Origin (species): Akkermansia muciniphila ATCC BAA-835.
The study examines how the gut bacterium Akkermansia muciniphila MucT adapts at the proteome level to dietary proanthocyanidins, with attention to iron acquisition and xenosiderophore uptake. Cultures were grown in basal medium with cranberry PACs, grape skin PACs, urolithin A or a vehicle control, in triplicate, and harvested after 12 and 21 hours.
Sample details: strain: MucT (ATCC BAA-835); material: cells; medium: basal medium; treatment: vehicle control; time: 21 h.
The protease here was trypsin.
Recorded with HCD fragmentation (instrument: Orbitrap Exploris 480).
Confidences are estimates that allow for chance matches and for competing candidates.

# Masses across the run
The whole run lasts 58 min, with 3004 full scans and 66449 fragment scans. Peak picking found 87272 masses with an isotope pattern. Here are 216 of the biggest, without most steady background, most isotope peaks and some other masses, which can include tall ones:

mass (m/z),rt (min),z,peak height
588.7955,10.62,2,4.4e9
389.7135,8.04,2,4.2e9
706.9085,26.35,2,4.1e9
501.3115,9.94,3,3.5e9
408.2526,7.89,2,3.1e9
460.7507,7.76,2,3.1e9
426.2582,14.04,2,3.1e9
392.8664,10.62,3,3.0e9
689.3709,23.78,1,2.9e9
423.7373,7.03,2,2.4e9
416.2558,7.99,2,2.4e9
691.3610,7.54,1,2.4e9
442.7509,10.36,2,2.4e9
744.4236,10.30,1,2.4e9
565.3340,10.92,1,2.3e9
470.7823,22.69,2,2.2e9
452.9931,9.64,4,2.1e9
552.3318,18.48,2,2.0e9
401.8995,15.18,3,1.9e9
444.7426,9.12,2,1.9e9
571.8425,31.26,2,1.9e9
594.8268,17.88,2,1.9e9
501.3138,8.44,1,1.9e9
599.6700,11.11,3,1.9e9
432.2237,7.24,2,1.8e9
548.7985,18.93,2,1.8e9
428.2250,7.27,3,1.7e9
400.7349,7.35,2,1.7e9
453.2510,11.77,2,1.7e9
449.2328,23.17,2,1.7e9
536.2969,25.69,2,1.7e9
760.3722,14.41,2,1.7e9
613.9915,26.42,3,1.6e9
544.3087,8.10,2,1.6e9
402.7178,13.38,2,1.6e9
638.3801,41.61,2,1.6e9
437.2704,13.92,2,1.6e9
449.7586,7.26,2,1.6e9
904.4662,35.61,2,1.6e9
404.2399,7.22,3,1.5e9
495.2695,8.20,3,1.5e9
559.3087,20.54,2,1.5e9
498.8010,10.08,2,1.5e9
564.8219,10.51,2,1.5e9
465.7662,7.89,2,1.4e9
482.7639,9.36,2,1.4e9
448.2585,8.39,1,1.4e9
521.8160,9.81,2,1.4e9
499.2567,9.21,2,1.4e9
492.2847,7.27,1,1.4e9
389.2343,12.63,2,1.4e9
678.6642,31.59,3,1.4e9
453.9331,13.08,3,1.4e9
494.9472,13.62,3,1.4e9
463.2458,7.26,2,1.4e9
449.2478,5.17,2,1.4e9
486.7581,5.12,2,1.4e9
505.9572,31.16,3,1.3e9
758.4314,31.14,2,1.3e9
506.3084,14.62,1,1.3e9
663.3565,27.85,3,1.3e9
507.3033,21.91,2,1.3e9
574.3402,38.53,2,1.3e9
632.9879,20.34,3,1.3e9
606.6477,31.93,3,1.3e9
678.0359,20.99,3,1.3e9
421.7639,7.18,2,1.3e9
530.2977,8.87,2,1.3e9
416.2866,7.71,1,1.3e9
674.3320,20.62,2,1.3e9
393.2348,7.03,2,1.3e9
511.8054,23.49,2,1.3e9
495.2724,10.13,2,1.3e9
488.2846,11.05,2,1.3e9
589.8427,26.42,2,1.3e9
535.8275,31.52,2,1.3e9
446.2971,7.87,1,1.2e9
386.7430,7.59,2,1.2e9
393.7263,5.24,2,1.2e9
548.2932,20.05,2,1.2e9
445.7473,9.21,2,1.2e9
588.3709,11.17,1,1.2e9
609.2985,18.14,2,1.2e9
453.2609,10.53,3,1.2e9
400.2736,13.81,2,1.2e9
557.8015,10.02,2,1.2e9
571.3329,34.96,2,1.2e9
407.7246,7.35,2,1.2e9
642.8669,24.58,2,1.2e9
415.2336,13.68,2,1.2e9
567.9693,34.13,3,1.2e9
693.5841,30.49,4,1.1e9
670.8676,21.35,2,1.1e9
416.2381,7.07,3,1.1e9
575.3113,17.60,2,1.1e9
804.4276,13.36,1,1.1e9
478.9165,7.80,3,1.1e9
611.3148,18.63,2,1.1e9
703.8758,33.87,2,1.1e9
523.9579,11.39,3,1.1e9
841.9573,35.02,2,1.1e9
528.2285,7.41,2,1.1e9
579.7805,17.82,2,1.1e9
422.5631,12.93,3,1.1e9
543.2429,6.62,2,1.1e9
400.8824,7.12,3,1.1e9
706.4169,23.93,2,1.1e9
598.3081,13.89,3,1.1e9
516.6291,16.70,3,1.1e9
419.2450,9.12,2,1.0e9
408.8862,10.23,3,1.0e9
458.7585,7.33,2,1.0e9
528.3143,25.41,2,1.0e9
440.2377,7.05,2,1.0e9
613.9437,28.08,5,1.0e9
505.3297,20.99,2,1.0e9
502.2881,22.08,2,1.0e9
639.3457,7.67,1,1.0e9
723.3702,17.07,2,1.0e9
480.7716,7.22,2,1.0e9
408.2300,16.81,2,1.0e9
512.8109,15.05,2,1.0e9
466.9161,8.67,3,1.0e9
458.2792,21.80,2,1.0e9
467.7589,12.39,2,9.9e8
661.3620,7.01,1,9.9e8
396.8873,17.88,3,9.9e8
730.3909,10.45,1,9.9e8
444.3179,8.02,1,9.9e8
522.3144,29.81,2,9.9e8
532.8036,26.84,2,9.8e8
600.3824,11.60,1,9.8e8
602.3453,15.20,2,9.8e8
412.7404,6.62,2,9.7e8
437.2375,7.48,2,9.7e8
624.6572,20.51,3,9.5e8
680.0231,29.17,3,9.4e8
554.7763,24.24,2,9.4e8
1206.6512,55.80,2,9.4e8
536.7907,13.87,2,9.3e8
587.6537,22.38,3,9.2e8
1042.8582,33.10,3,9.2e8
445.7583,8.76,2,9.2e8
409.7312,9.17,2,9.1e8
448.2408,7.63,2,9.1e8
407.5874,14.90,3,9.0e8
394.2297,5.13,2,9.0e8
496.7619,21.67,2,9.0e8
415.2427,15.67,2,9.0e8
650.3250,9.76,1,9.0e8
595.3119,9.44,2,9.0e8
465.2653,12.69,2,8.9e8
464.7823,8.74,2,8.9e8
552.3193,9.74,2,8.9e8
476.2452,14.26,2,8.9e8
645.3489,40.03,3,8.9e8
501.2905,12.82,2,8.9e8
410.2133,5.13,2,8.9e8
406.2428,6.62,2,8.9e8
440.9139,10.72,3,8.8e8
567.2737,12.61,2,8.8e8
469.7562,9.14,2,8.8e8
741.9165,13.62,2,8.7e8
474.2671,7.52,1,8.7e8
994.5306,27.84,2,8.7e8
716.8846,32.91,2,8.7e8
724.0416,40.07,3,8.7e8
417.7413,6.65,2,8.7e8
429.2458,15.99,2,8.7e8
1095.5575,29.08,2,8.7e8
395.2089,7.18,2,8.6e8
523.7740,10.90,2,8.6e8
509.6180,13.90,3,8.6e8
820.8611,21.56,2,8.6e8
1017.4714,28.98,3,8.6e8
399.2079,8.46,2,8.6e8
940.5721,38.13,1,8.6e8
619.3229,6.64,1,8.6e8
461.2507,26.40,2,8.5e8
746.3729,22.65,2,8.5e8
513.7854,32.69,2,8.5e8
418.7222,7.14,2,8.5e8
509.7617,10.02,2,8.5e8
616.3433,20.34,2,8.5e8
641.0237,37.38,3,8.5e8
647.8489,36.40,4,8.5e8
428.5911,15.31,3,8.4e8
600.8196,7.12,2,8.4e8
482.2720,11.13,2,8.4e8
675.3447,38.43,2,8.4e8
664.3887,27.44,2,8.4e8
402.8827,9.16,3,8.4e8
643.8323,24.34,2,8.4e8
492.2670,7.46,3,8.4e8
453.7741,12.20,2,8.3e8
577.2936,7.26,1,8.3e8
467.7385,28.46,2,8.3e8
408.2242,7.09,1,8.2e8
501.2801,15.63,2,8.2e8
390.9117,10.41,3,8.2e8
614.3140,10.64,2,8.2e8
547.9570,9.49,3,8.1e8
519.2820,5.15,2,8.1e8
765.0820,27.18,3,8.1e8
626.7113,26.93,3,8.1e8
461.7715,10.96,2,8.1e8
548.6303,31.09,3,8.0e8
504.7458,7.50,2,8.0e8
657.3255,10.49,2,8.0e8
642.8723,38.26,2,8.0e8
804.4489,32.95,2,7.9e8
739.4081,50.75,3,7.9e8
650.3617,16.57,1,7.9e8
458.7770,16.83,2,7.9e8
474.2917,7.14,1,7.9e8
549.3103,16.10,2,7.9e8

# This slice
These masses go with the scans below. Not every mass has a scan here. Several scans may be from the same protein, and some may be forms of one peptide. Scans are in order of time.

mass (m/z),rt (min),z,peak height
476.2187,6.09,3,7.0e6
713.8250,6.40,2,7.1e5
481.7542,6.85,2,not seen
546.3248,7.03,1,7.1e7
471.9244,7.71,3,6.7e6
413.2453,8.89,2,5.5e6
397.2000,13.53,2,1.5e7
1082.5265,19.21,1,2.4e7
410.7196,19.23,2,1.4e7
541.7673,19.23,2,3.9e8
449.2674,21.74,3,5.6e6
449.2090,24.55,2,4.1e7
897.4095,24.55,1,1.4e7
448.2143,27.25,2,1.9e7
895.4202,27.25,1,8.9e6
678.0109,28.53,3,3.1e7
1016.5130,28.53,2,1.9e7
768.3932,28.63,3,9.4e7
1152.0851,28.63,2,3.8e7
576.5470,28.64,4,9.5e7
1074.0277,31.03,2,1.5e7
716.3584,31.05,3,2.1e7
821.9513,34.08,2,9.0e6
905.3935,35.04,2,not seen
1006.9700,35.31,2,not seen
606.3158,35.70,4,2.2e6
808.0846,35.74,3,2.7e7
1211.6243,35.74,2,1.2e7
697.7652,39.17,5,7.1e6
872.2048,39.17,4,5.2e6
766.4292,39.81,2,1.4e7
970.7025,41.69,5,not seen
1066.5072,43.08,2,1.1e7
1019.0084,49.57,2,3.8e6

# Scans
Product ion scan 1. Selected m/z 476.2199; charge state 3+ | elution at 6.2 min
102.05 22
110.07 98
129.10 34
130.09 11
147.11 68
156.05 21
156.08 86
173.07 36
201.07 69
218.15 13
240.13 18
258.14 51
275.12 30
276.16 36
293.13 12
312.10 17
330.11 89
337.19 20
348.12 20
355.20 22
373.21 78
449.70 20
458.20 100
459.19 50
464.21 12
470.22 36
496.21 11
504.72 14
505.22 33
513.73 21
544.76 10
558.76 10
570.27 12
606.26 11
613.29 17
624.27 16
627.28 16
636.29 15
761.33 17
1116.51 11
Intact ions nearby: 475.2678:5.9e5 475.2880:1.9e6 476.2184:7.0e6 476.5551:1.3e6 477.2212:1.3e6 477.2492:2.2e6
Rank 1: EGTIQHHGHHHH (very high)
Marked peaks:
- 110.07: H immonium
- 156.08: y1
- 470.22: p-H2O 3+
- 505.22: y8-NH3 2+
- 275.12: y2-H2O
- 102.05: a1
- 513.73: y8 2+
- 449.70: y7 2+
- 761.33: y6
- 624.27: y5
- 627.28: b11-H2O 2+
- 636.29: b11 2+
- 293.13: y2
- 570.27: y9 2+
- 1116.51: b10-H2O
- 558.76: b10-H2O 2+

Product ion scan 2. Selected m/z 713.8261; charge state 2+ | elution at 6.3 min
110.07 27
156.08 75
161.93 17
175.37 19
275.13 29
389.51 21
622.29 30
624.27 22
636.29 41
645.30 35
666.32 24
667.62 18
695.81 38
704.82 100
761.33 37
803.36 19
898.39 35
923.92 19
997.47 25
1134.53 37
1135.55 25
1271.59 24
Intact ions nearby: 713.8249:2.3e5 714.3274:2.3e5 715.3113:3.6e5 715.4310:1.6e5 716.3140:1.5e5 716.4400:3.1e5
The same neutral mass as scan 1, in a different charge state and at about the same time. Shared peaks include scan 1's b11 2+, y1, y5 and y6.
Rank 1: EGTIQHHGHHHH (very high)
Marked peaks:
- 704.82: p-H2O 2+
- 156.08: y1
- 636.29: b11 2+
- 761.33: y6
- 1134.53: b10
- 898.39: y7
- 275.13: y2-H2O
- 110.07: H immonium
- 997.47: b9
- 666.32: b6
- 1271.59: b11
- 624.27: y5

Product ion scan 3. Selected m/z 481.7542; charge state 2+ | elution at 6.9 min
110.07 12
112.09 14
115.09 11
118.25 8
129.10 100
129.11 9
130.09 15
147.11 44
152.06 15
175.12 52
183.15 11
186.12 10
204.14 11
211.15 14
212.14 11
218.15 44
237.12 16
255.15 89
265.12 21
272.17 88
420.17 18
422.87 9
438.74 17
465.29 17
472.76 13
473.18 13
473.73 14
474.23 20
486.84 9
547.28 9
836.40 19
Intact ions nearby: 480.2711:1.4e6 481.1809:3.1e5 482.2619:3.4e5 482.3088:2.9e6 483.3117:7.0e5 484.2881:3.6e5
Rank 1: none found

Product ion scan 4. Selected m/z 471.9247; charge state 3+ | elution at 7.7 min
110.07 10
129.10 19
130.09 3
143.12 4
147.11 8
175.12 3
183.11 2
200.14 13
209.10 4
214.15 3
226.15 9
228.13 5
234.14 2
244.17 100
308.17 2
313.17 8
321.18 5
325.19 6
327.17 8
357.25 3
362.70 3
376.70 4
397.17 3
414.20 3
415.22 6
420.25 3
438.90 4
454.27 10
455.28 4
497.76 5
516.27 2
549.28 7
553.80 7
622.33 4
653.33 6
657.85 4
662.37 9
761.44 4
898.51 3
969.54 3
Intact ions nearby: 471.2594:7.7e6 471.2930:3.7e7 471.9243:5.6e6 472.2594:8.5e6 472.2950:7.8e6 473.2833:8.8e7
Rank 1: VAHHAHVIEVSSK (very high)
Marked peaks:
- 129.10: y1-H2O
- 110.07: H immonium
- 662.37: y6
- 147.11: y1
- 327.17: b6 2+
- 553.80: y10 2+
- 549.28: y5
- 653.33: b6
- 321.18: y3
- 497.76: b9 2+
- 438.90: y12 3+
- 761.44: y7
- 143.12: a2
- 622.33: y11 2+
- 376.70: b7 2+
- 657.85: y12 2+
- 130.09: y1-NH3
- 969.54: y9
- 420.25: y4
- 898.51: y8
- 516.27: b5
- 308.17: b3
- 234.14: y2

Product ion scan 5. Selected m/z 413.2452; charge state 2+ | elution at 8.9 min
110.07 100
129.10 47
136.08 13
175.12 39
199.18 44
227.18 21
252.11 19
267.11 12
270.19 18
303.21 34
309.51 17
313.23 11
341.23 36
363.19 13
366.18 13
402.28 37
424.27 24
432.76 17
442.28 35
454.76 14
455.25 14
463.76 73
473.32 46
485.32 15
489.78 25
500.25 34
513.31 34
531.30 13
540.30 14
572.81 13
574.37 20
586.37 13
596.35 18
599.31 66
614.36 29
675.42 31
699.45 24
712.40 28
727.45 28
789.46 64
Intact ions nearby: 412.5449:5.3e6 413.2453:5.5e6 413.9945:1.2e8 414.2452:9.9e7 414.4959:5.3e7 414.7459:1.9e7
Rank 1: LLVHESK (very high)
Marked peaks:
- 110.07: H immonium
- 599.31: y5
- 129.10: y1-H2O
- 199.18: a2
- 500.25: y4
- 712.40: y6
- 227.18: b2
- 363.19: y3
- 366.18: int VHE
Probably mixed in: RLATATIHNTTAVKR [z=4] - y1 175.12, b2 270.19, y2 303.21, b3 341.23, y3 402.28, b4 442.28, y4 473.32, b5 513.31, y5 574.37, b6 614.36, y6 675.42, y7 789.46

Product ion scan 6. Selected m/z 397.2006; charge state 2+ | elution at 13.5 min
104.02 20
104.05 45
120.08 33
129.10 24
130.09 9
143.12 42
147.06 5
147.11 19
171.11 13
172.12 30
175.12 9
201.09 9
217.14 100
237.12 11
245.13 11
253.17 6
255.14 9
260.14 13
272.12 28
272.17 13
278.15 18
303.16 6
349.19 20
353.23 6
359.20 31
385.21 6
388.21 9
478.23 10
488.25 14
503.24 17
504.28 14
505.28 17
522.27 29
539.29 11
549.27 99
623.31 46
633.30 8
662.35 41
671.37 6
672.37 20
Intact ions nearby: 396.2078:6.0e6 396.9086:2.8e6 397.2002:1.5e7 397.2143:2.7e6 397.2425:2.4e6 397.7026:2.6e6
Rank 1: MIAEAMK (very high)
Marked peaks:
- 217.14: a2
- 549.27: y5
- 104.05: M immonium
- 662.35: y6
- 272.12: int AEA
- 129.10: y1-H2O
- 349.19: y3
- 147.11: y1
- 278.15: y2
- 260.14: y2-H2O
- 245.13: b2
- 478.23: y4
- 130.09: y1-NH3
- 201.09: int AE
- 385.21: int IAEA

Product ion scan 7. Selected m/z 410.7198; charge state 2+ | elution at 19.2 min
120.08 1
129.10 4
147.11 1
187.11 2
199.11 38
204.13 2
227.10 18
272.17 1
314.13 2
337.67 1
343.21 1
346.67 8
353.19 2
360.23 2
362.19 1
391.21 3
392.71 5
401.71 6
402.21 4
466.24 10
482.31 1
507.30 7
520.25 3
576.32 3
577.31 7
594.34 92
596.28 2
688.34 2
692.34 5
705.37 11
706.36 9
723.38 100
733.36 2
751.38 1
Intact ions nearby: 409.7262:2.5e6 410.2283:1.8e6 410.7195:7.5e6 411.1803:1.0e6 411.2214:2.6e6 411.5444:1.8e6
Rank 1: PESFRGK (very high)
Marked peaks:
- 723.38: y6
- 594.34: y5
- 199.11: a2
- 227.10: b2
- 705.37: y6-H2O
- 706.36: y6-NH3
- 577.31: y5-NH3
- 507.30: y4
- 401.71: p-H2O 2+
- 402.21: p-NH3 2+
- 129.10: y1-H2O
- 576.32: y5-H2O
- 391.21: int SFR
- 520.25: int ESFR
- 353.19: y6-H2O 2+
- 314.13: b3
- 204.13: y2
- 360.23: y3
- 187.11: y2-NH3
- 362.19: y6 2+
- 337.67: b6 2+
- 120.08: F immonium
- 343.21: y3-NH3
- 147.11: y1

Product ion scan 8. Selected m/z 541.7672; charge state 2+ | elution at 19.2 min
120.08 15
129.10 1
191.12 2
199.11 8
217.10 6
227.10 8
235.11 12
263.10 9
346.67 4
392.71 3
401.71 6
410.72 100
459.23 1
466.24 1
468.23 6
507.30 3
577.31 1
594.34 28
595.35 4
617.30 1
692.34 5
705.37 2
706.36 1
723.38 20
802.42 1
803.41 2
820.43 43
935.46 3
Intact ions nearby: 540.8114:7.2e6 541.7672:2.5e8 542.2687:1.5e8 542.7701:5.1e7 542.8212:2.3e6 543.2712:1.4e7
Against scan 7, this peptide measures about 262.09 Da heavier. The two peak together, so the shorter may have broken off the longer in the ion source. Shared peaks include that scan's y4, y5 and y6.
Rank 1: FDPESFRGK (very high)
Marked peaks:
- 410.72: y7 2+
- 820.43: y7
- 594.34: y5
- 723.38: y6
- 120.08: F immonium
- 235.11: a2
- 263.10: b2
- 227.10: int PE
- 199.11: int PE-CO
- 468.23: y8 2+
- 401.71: y7-H2O 2+
- 507.30: y4
- 935.46: y8
- 705.37: y6-H2O
- 803.41: y7-NH3
- 706.36: y6-NH3
- 577.31: y5-NH3
- 129.10: y1-H2O
- 459.23: y8-H2O 2+
- 617.30: int PESFR
- 802.42: y7-H2O

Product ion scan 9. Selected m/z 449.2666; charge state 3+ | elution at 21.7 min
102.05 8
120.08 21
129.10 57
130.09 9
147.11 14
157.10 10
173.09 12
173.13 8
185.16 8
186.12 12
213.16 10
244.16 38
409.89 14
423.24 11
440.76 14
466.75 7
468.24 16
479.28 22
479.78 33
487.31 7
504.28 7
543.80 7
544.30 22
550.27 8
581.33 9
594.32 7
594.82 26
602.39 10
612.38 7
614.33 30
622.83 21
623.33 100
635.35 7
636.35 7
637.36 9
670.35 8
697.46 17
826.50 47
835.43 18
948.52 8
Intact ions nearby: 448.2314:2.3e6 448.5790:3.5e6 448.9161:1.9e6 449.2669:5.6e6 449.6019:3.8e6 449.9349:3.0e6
Rank 1: GKVLIFT[-18.0106]TAQSAK (very low); alternatively GKVLIFTT[-18.0106]AQSAK (very low)
Marked peaks under the best match:
- 129.10: y1-H2O
- 120.08: F immonium
- 835.43: y8
- 147.11: y1
- 186.12: b2
- 130.09: y1-NH3
- 670.35: y7-H2O
- 948.52: y9
- 504.28: y5

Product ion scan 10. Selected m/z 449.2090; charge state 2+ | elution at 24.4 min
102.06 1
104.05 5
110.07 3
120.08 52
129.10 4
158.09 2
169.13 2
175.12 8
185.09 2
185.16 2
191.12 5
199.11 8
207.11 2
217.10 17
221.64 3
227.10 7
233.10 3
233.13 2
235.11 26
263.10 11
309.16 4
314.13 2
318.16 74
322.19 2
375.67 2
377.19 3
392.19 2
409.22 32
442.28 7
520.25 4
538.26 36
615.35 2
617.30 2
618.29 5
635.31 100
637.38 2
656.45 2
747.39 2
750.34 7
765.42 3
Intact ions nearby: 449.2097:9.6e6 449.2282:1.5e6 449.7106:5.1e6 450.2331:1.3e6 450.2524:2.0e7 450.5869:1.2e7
Compared with scan 8, this peptide measures about 185.12 Da lighter. The peaks in common include scan 8's b2. Shifted by that mass, divided by the ion's charge: scan 8's y4 to 322.19 (y2 here), y5 to 409.22 (y3 here), y6 to 538.26 (y4 here), y7 to 635.31 (y5 here), y7 2+ to 318.16 (y5 2+ here).
Rank 1: FDPESFR (very high)
Marked peaks:
- 635.31: y5
- 318.16: y5 2+
- 120.08: F immonium
- 538.26: y4
- 409.22: y3
- 235.11: a2
- 263.10: b2
- 175.12: y1
- 199.11: int PE-CO
- 750.34: y6
- 227.10: int PE
- 618.29: y5-NH3
- 309.16: y5-H2O 2+
- 520.25: y4-H2O
- 617.30: y5-H2O
- 314.13: int PES
- 322.19: y2
- 392.19: y3-NH3
- 158.09: y1-NH3
- 375.67: y6 2+
- 102.06: E immonium

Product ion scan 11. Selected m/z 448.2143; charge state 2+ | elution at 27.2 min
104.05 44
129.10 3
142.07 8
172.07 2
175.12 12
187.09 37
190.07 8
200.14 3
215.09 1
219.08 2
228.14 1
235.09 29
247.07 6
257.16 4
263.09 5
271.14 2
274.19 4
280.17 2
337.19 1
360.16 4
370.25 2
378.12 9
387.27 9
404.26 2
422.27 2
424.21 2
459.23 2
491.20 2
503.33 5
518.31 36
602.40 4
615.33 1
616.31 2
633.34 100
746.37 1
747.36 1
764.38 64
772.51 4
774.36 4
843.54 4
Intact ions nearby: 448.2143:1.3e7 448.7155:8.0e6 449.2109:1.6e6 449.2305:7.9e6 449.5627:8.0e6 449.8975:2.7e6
Rank 1: MMDMLVR (very high)
Marked peaks:
- 633.34: y5
- 764.38: y6
- 104.05: M immonium
- 518.31: y4
- 235.09: a2
- 175.12: y1
- 387.27: y3
- 378.12: b3
- 247.07: int MD
- 263.09: b2
- 257.16: y2-NH3
- 360.16: int DML
- 274.19: y2
- 616.31: y5-NH3
- 370.25: y3-NH3
- 491.20: int MDML
- 219.08: int MD-CO
- 459.23: int DMLV
- 746.37: y6-H2O
- 615.33: y5-H2O
- 747.36: y6-NH3
Probably mixed in: NGVNLAGLVVTKR [z=3] - b2 172.07, b3 271.14, y3 404.26, y4 503.33, y5 602.40, y7 772.51, y8 843.54

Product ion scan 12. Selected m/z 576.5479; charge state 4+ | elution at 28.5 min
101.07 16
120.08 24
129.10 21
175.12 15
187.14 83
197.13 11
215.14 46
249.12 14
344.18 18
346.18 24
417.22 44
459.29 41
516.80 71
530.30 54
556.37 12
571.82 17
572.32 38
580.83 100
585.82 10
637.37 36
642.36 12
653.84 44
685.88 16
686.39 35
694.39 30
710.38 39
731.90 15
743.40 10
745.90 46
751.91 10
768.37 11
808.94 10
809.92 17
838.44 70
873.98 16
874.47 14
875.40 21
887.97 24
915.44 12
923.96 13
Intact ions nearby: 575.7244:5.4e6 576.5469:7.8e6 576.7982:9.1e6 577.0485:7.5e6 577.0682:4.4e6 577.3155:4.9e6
Rank 1: TLELDDNDNLQDTFIPKRR (very high)
Marked peaks:
- 580.83: y9 2+
- 187.14: a2
- 516.80: y8 2+
- 215.14: b2
- 459.29: y7 2+
- 572.32: y9-NH3 2+
- 637.37: y10 2+
- 694.39: y11 2+
- 120.08: F immonium
- 344.18: b3
- 571.82: y9-H2O 2+
- 685.88: y11-NH3 2+
- 101.07: Q immonium
- 175.12: y1
- 249.12: int TF
- 923.96: y15 2+
- 556.37: y4
- 915.44: y15-NH3 2+
- 197.13: b2-H2O
- 743.40: y12-NH3 2+
Probably mixed in: FARPHRPSVEELAQGVLAGNR [z=4] - y3 346.18, y4 417.22, y5 530.30, y7 686.39

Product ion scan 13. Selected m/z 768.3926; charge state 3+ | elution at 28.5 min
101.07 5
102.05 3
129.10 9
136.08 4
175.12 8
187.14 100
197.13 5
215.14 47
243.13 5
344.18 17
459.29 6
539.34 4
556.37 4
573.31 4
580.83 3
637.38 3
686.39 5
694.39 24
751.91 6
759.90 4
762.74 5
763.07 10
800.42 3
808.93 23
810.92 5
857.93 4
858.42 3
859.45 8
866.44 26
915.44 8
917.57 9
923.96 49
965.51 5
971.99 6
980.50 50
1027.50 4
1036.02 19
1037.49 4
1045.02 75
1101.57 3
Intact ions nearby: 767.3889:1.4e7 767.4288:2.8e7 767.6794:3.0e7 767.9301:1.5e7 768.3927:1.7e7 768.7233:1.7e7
Same neutral mass as scan 12, in a different charge state and at about the same time. The peaks in common include scan 12's b3, y1, y4, y7 2+, y9 2+, y10 2+, y11 2+ and y15 2+.
Rank 1: TLELDDNDNLQDTFIPKRR (very high)
Marked peaks:
- 187.14: a2
- 1045.02: y17 2+
- 980.50: y16 2+
- 923.96: y15 2+
- 215.14: b2
- 866.44: y14 2+
- 694.39: y11 2+
- 808.93: y13 2+
- 1036.02: y17-H2O 2+
- 344.18: b3
- 917.57: y7
- 175.12: y1
- 915.44: y15-NH3 2+
- 751.91: y12 2+
- 459.29: y7 2+
- 971.99: y16-NH3 2+
- 243.13: int LE
- 101.07: Q immonium
- 197.13: b2-H2O
- 556.37: y4
- 857.93: y14-NH3 2+
- 539.34: y4-NH3
- 580.83: y9 2+
- 102.05: E immonium
- 1101.57: y18 2+
- 800.42: y13-NH3 2+
- 637.38: y10 2+

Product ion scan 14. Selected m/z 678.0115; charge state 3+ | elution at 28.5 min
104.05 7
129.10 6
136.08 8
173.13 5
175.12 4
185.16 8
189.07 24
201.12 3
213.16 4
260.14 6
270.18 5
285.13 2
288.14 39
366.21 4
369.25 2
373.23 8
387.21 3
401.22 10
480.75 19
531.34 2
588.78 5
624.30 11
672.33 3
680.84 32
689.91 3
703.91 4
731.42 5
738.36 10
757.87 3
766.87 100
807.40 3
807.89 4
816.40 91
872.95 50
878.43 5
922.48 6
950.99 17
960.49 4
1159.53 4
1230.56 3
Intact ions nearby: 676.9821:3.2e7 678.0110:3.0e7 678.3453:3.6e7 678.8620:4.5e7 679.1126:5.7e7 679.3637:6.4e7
Rank 1: MGVIVGDLATDNDAERLSR (very high)
Marked peaks:
- 766.87: y14 2+
- 816.40: y15 2+
- 872.95: y16 2+
- 288.14: b3
- 680.84: y12 2+
- 189.07: b2
- 480.75: y8 2+
- 950.99: y18 2+
- 624.30: y11 2+
- 401.22: b4
- 738.36: y13 2+
- 373.23: a4
- 185.16: int VI-CO
- 104.05: M immonium
- 260.14: a3
- 922.48: y17 2+
- 731.42: y6
- 588.78: y10 2+
- 270.18: int GVI
- 173.13: int LS-CO
- 807.89: y15-NH3 2+
- 213.16: int VI
- 175.12: y1
- 366.21: y6 2+
- 960.49: y8
- 1159.53: y10-NH3
- 807.40: y15-H2O 2+
- 757.87: y14-H2O 2+
- 201.12: int LS
- 1230.56: y11-NH3
- 531.34: y4
- 369.25: int GVIV

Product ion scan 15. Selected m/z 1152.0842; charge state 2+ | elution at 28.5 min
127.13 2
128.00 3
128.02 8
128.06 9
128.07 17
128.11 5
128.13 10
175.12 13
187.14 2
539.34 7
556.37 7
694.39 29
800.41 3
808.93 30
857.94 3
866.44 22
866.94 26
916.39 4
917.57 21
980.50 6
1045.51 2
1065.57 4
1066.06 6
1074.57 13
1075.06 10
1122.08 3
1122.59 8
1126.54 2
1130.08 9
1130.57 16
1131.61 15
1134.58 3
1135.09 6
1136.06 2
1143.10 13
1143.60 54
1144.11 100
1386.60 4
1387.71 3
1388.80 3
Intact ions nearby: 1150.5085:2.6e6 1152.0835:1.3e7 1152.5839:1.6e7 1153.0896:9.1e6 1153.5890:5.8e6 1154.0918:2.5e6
Same neutral mass as scan 13, at another charge and at about the same time. Shared peaks include scan 13's y1, y4, y7, y11 2+, y13 2+, y14 2+ and y16 2+.
Rank 1: TLELDDNDNLQDTFIPKRR (high)
Marked peaks:
- 808.93: y13 2+
- 694.39: y11 2+
- 866.94: y14 2+ 13C
- 866.44: y14 2+
- 917.57: y7
- 175.12: y1
- 556.37: y4
- 539.34: y4-NH3
- 980.50: y16 2+
- 916.39: b8
- 1386.60: b12
- 800.41: y13-NH3 2+
- 187.14: a2

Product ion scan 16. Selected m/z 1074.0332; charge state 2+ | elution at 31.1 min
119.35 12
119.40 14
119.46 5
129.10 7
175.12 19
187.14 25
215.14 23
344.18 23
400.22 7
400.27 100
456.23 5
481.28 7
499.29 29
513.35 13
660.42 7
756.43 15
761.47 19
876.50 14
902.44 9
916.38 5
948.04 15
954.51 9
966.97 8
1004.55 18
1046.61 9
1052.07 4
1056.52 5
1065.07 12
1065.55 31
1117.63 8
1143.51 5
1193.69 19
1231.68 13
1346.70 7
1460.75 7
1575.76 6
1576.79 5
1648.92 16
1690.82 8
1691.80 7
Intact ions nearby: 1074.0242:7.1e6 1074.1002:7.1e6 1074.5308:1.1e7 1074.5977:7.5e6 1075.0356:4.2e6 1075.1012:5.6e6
Compared with scan 15, the neutral mass is about 156.10 Da lighter. Recurring here: that scan's b8 and y1. Shifted by that mass, divided by the ion's charge: scan 15's y4 to 400.27 (y3 here), y7 to 761.47 (y6 here), y16 2+ to 902.44 (y15 2+ here).
Rank 1: TLELDDNDNLQDTFIPKR (very high)
Marked peaks:
- 400.27: y3
- 187.14: a2
- 344.18: b3
- 215.14: b2
- 761.47: y6
- 175.12: y1
- 1004.55: y8
- 876.50: y7
- 1231.68: y10
- 513.35: y4
- 902.44: y15 2+
- 966.97: y16 2+
- 1690.82: y14
- 1117.63: y9
- 660.42: y5
- 1460.75: y12
- 1346.70: y11
- 1575.76: y13
- 1143.51: b10
- 916.38: b8

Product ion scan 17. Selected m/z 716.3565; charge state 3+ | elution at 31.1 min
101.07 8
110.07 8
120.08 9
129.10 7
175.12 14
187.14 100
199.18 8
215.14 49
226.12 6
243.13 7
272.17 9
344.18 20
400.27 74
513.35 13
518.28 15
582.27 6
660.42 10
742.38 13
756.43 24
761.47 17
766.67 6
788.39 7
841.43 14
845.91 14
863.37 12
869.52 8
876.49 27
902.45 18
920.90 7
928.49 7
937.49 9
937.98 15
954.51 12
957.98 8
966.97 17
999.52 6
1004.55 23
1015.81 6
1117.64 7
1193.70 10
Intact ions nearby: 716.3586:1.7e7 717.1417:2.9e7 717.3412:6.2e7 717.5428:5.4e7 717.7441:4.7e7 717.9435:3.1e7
Same neutral mass as scan 16, in a different charge state and at about the same time. Recurring here: scan 16's y4, y5, y6, y7, y8, y9, y15 2+ and y16 2+.
Rank 1: TLELDDNDNLQDTFIPKR (very high)
Marked peaks:
- 187.14: a2
- 400.27: y3
- 215.14: b2
- 876.49: y7
- 1004.55: y8
- 344.18: b3
- 902.45: y15 2+
- 761.47: y6
- 966.97: y16 2+
- 845.91: y14 2+
- 175.12: y1
- 513.35: y4
- 660.42: y5
- 120.08: F immonium
- 101.07: Q immonium
- 1117.64: y9
- 788.39: y13 2+
- 243.13: int LE

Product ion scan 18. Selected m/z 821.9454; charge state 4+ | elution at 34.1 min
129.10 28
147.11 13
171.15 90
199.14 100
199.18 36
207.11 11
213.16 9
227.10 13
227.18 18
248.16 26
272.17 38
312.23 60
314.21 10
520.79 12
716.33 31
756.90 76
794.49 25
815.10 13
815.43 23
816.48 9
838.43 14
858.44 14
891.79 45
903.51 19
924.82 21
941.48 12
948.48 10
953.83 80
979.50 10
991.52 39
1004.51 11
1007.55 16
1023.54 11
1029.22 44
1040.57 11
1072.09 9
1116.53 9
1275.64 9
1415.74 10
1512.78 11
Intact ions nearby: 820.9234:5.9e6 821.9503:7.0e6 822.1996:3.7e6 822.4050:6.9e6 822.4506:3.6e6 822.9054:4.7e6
Rank 1: VVLLSVTEGEDKPLKYPPMFHSADVALVTK via the M+1 peak (very high)
Marked peaks:
- 199.14: b2
- 171.15: a2
- 953.83: y26 3+
- 756.90: y14 2+
- 312.23: b3
- 891.79: y24 3+
- 1029.22: y28 3+
- 991.52: y27 3+
- 199.18: int LL-CO
- 129.10: y1-H2O
- 248.16: y2
- 815.43: y22 3+ 13C
- 924.82: y25 3+
- 903.51: y9
- 227.18: int LL
- 1007.55: y18 2+
- 838.43: y15 2+
- 147.11: y1
- 815.10: y22 3+
- 520.79: y10 2+
- 1512.78: y14
- 1040.57: y10
- 1023.54: y10-NH3
- 1415.74: y13
- 314.21: int LLS
- 213.16: int VL
- 816.48: y8

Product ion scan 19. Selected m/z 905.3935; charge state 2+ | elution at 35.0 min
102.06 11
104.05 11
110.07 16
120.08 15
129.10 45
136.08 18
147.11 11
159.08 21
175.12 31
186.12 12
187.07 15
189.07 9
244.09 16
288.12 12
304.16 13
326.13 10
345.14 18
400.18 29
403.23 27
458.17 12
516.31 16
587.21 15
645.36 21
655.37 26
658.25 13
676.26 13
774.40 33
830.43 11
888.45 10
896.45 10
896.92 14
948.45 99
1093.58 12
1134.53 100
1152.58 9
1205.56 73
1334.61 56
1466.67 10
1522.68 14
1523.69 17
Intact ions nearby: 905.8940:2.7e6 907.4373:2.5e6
Rank 1: TGEGMEAWC[+71.0371]EEIVER (high)
Marked peaks:
- 1134.53: y8
- 948.45: y7
- 1205.56: y9
- 1334.61: y10
- 774.40: y6
- 175.12: y1
- 403.23: y3
- 645.36: y5
- 159.08: b2
- 345.14: b4
- 1523.69: y12 13C
- 244.09: int GEG
- 516.31: y4
- 187.07: int GE
- 587.21: b6-H2O
- 1522.68: y12
- 676.26: b7
- 304.16: y2
- 658.25: b7-H2O
- 458.17: b5-H2O
- 288.12: b3
- 102.06: E immonium
- 104.05: M immonium
- 189.07: int GM

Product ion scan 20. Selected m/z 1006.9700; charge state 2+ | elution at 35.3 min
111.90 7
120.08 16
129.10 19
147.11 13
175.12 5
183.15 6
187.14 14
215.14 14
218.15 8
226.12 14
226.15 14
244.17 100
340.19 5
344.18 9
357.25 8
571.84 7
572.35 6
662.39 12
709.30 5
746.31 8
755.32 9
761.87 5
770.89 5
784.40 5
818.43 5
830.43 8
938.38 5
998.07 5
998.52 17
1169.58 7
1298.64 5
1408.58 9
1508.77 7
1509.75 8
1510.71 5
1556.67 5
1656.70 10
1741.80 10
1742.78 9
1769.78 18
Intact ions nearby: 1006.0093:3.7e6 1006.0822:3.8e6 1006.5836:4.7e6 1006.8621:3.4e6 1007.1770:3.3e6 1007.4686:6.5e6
Against scan 16, this peptide measures about 134.13 Da lighter. The peaks in common include scan 16's b2 and b3. Moved by the same mass: that scan's y14 to 1556.67 (y13 here).
Rank 1: TLELDDNDNLQDTFIPK plus a sodium ion in place of a proton (+21.982 Da), site not determined (high)
Marked peaks:
- 244.17: y2
- 129.10: y1-H2O
- 1769.78: b15
- 120.08: F immonium
- 226.15: y2-H2O
- 187.14: a2
- 215.14: b2
- 147.11: y1
- 1656.70: b14
- 1408.58: b12
- 344.18: b3
- 357.25: y3
- 1556.67: y13
- 938.38: b8

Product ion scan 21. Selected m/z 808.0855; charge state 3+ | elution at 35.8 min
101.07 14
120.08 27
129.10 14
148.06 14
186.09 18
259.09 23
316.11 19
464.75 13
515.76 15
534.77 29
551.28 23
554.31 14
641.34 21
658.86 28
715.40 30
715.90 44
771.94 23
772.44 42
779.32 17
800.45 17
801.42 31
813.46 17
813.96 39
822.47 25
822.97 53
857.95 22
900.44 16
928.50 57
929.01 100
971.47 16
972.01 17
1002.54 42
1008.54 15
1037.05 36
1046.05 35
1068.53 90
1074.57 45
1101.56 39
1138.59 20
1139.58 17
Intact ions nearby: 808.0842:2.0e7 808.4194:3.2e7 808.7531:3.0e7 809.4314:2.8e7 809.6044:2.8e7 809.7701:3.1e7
Rank 1: RRGKDISDQFLILTPDFSGQE (high)
Marked peaks:
- 928.50: b8
- 715.90: b12 2+ 13C
- 772.44: b13 2+ 13C
- 813.96: b14-NH3 2+
- 1037.05: b18-NH3 2+
- 715.40: b12 2+
- 658.86: b11 2+
- 120.08: F immonium
- 822.47: b14 2+
- 771.94: b13 2+
- 259.09: y2-NH3
- 316.11: y3-NH3
- 813.46: b7
- 779.32: y7
- 148.06: y1
- 101.07: Q immonium
- 464.75: b8 2+
Probably mixed in: TDVLKVMNEAIAAPAQMSPNAPR [z=3] - y5 554.31, y6 641.34, y8 900.44, y9 971.47, y10 1068.53, b10 1101.56

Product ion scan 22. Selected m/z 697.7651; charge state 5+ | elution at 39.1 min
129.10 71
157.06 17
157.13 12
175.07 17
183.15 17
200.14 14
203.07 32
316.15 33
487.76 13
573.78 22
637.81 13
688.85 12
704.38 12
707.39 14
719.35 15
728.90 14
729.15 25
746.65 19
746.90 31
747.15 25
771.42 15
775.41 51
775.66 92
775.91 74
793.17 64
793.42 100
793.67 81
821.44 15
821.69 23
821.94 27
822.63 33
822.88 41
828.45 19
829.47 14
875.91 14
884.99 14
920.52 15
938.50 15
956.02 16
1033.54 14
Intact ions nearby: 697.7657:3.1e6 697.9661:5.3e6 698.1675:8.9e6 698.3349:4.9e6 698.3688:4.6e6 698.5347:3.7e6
Rank 1: SDLADAVDFNRDAALAALNKVAHHAHVIEVSSK (high)
Marked peaks:
- 129.10: y1-H2O
- 316.15: b3
- 203.07: b2
- 828.45: y15 2+
- 175.07: a2
- 956.02: y18 2+
- 938.50: y26 3+
- 920.52: y17 2+
- 707.39: y13 2+
- 884.99: y16 2+
- 1033.54: y29 3+

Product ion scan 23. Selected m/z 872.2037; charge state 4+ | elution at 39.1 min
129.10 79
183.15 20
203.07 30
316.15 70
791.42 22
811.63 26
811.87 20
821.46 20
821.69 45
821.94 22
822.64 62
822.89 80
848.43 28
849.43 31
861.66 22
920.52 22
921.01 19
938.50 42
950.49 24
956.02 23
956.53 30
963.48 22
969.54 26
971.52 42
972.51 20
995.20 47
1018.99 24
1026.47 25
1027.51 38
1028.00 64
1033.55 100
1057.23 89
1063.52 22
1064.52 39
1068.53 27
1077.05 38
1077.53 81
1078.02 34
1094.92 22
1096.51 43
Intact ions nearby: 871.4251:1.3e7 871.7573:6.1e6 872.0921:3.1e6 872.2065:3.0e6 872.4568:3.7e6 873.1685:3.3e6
Rank 1: SDLADAVDFNRDAALAALNKVAHHAHVIEVSSK via the M+1 peak (low); alternatively SDLADAVDFNRDAALAALN[+0.9840]KVAHHAHVIEVSSK (very low); alternatively SDLADAVDFN[+0.9840]RDAALAALNKVAHHAHVIEVSSK (very low)
Marked peaks under the best match:
- 1033.55: y29 3+
- 1057.23: y30 3+
- 129.10: y1-H2O
- 316.15: b3
- 995.20: y28 3+
- 938.50: y26 3+
- 971.52: y27 3+
- 1077.05: b21-H2O 2+
- 203.07: b2
- 969.54: y9
- 1094.92: y31 3+
- 920.52: y17 2+
- 963.48: b19-H2O 2+

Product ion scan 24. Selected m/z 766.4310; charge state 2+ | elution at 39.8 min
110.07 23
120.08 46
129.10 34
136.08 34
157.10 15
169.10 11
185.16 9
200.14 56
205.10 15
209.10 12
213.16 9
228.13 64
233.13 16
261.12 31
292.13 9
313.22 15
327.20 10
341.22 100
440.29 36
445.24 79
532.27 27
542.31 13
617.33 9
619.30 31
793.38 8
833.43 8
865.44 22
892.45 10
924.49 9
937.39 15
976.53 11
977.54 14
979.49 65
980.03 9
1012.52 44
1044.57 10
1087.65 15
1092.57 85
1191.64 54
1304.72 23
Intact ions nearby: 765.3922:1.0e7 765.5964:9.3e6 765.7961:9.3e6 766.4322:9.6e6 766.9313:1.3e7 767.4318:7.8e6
Rank 1: NLLVINVFSSPGSGK (very high)
Marked peaks:
- 341.22: b3
- 1092.57: y11
- 445.24: y5
- 979.49: y10
- 228.13: b2
- 200.14: a2
- 1191.64: y12
- 120.08: F immonium
- 440.29: b4
- 129.10: y1-H2O
- 619.30: y7
- 532.27: y6
- 1304.72: y13
- 865.44: y9
- 313.22: a3
- 327.20: int VIN
- 185.16: int LV-CO
- 213.16: int LV

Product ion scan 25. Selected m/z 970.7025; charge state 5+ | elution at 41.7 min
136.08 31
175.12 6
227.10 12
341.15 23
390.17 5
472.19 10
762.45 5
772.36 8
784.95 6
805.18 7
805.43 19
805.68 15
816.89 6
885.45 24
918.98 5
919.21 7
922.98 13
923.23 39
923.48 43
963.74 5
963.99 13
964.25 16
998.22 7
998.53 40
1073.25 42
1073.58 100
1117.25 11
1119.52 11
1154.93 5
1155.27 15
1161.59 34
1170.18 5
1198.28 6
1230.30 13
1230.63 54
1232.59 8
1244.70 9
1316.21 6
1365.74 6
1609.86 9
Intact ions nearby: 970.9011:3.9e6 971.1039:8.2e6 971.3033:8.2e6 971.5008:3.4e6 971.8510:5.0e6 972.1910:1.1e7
Rank 1: unassigned

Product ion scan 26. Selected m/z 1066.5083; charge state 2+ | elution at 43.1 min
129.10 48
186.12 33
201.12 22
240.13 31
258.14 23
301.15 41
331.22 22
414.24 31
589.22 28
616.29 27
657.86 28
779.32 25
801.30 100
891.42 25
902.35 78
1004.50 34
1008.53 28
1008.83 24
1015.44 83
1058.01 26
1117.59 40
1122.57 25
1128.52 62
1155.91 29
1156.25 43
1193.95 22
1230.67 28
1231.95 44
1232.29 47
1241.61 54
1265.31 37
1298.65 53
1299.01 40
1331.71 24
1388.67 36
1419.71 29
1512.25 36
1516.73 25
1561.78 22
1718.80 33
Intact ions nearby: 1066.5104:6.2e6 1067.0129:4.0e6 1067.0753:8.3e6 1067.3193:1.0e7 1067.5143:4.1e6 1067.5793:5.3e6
Rank 1: GKDISDQFLILTPDFSGQE and a sodium ion in place of a proton (+21.982 Da), position not fixed by the fragments (high)
Marked peaks:
- 801.30: y7
- 1015.44: y9
- 902.35: y8
- 1128.52: y10
- 1241.61: y11
- 301.15: b3
- 1117.59: b10
- 1388.67: y12
- 1004.50: b9
- 186.12: b2
- 1718.80: y15
- 414.24: b4
- 589.22: y5
- 1230.67: b11
- 616.29: b6
- 1058.01: p-NH3 2+
- 891.42: b8
- 1516.73: y13
- 1331.71: b12
- 201.12: int IS

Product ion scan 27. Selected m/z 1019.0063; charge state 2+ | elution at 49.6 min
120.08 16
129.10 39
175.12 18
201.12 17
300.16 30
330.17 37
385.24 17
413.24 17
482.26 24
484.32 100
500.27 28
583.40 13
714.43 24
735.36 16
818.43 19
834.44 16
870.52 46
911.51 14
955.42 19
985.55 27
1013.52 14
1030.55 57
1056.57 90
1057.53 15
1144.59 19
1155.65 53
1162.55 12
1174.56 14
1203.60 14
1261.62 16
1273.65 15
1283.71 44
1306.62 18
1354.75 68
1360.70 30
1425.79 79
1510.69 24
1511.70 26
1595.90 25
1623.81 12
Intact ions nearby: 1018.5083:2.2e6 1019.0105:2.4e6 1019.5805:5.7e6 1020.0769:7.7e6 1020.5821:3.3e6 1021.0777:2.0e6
Rank 1: unassigned
A peptide near this m/z would explain some peaks: TIDIGIAAQVADGVMVPVLR [z=2] - y1 175.12, b3 330.17, y4 484.32, b5 500.27, y5 583.40, y6 714.43, y8 870.52, y9 985.55, y11 1155.65, y12 1283.71, y13 1354.75, y14 1425.79, y16 1595.90

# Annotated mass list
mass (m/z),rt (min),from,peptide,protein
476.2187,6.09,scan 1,EGTIQHHGHHHH,Hydrogenase accessory protein HypB (B2UKU9)
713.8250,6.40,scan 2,EGTIQHHGHHHH,Hydrogenase accessory protein HypB (B2UKU9)
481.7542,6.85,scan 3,unknown,-
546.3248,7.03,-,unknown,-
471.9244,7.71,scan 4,VAHHAHVIEVSSK,Hydrogenase accessory protein HypB (B2UKU9)
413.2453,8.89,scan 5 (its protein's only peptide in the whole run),LLVHESK,Histone family protein DNA-binding protein (B2UQF2) (rests on one peptide)
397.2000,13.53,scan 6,MIAEAMK,Hydrogenase accessory protein HypB (B2UKU9)
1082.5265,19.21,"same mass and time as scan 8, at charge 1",FDPESFRGK,Prepilin-type N-terminal cleavage/methylation domain-containing protein (B2UNC1)
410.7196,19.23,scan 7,PESFRGK,Prepilin-type N-terminal cleavage/methylation domain-containing protein (B2UNC1)
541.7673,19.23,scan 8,FDPESFRGK,Prepilin-type N-terminal cleavage/methylation domain-containing protein (B2UNC1)
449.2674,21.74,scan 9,GKVLIFT[-18.0106]TAQSAK (only a guess),"Prepilin-type N-terminal cleavage/methylation domain-containing protein (B2UNC1), if the peptide is right"
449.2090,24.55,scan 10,FDPESFR,Prepilin-type N-terminal cleavage/methylation domain-containing protein (B2UNC1)
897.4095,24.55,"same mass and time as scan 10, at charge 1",FDPESFR,Prepilin-type N-terminal cleavage/methylation domain-containing protein (B2UNC1)
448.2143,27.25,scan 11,MMDMLVR,N-acetyltransferase domain-containing protein (B2UME3)
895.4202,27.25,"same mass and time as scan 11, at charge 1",MMDMLVR,N-acetyltransferase domain-containing protein (B2UME3)
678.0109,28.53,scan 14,MGVIVGDLATDNDAERLSR,Hydrogenase accessory protein HypB (B2UKU9)
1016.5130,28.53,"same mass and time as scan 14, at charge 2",MGVIVGDLATDNDAERLSR,Hydrogenase accessory protein HypB (B2UKU9)
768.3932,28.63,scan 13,TLELDDNDNLQDTFIPKRR,Prepilin-type N-terminal cleavage/methylation domain-containing protein (B2UNC1)
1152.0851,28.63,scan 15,TLELDDNDNLQDTFIPKRR,Prepilin-type N-terminal cleavage/methylation domain-containing protein (B2UNC1)
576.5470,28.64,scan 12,TLELDDNDNLQDTFIPKRR,Prepilin-type N-terminal cleavage/methylation domain-containing protein (B2UNC1)
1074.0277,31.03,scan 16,TLELDDNDNLQDTFIPKR,Prepilin-type N-terminal cleavage/methylation domain-containing protein (B2UNC1)
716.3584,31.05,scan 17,TLELDDNDNLQDTFIPKR,Prepilin-type N-terminal cleavage/methylation domain-containing protein (B2UNC1)
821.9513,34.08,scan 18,VVLLSVTEGEDKPLKYPPMFHSADVALVTK via the M+1 peak,Hydrogenase accessory protein HypB (B2UKU9)
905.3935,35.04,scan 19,TGEGMEAWC[+71.0371]EEIVER,Hydrogenase accessory protein HypB (B2UKU9)
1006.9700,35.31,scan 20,TLELDDNDNLQDTFIPK with a sodium ion in place of a proton (+21.982 Da) (unlocalised),Prepilin-type N-terminal cleavage/methylation domain-containing protein (B2UNC1)
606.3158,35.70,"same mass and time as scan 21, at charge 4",RRGKDISDQFLILTPDFSGQE,Prepilin-type N-terminal cleavage/methylation domain-containing protein (B2UNC1)
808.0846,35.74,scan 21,RRGKDISDQFLILTPDFSGQE,Prepilin-type N-terminal cleavage/methylation domain-containing protein (B2UNC1)
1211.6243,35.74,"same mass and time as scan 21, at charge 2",RRGKDISDQFLILTPDFSGQE,Prepilin-type N-terminal cleavage/methylation domain-containing protein (B2UNC1)
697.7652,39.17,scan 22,SDLADAVDFNRDAALAALNKVAHHAHVIEVSSK,Hydrogenase accessory protein HypB (B2UKU9)
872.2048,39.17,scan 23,SDLADAVDFNRDAALAALNKVAHHAHVIEVSSK via the M+1 peak (uncertain),Hydrogenase accessory protein HypB (B2UKU9)
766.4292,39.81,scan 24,NLLVINVFSSPGSGK,Hydrogenase accessory protein HypB (B2UKU9)
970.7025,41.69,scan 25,unknown,-
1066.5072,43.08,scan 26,GKDISDQFLILTPDFSGQE + a sodium ion in place of a proton (+21.982 Da) (site open),Prepilin-type N-terminal cleavage/methylation domain-containing protein (B2UNC1)
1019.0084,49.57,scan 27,unknown,-

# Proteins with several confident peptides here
- Scans 1, 2, 4, 6, 14, 18, 19, 22, 23 and 24: 8 peptides of Hydrogenase accessory protein HypB (Amuc_1398, B2UKU9). These scans cover residues 45-59, 76-94, 114-120, 152-229 and 235-246 of its 246 residues.
- Scans 7, 8, 10, 12, 13, 15, 16, 17, 20, 21 and 26: 8 peptides of Prepilin-type N-terminal cleavage/methylation domain-containing protein (Amuc_0394, B2UNC1). These scans cover residues 195-203 and 215-252 of its 252 residues. Scan 9 may belong here too.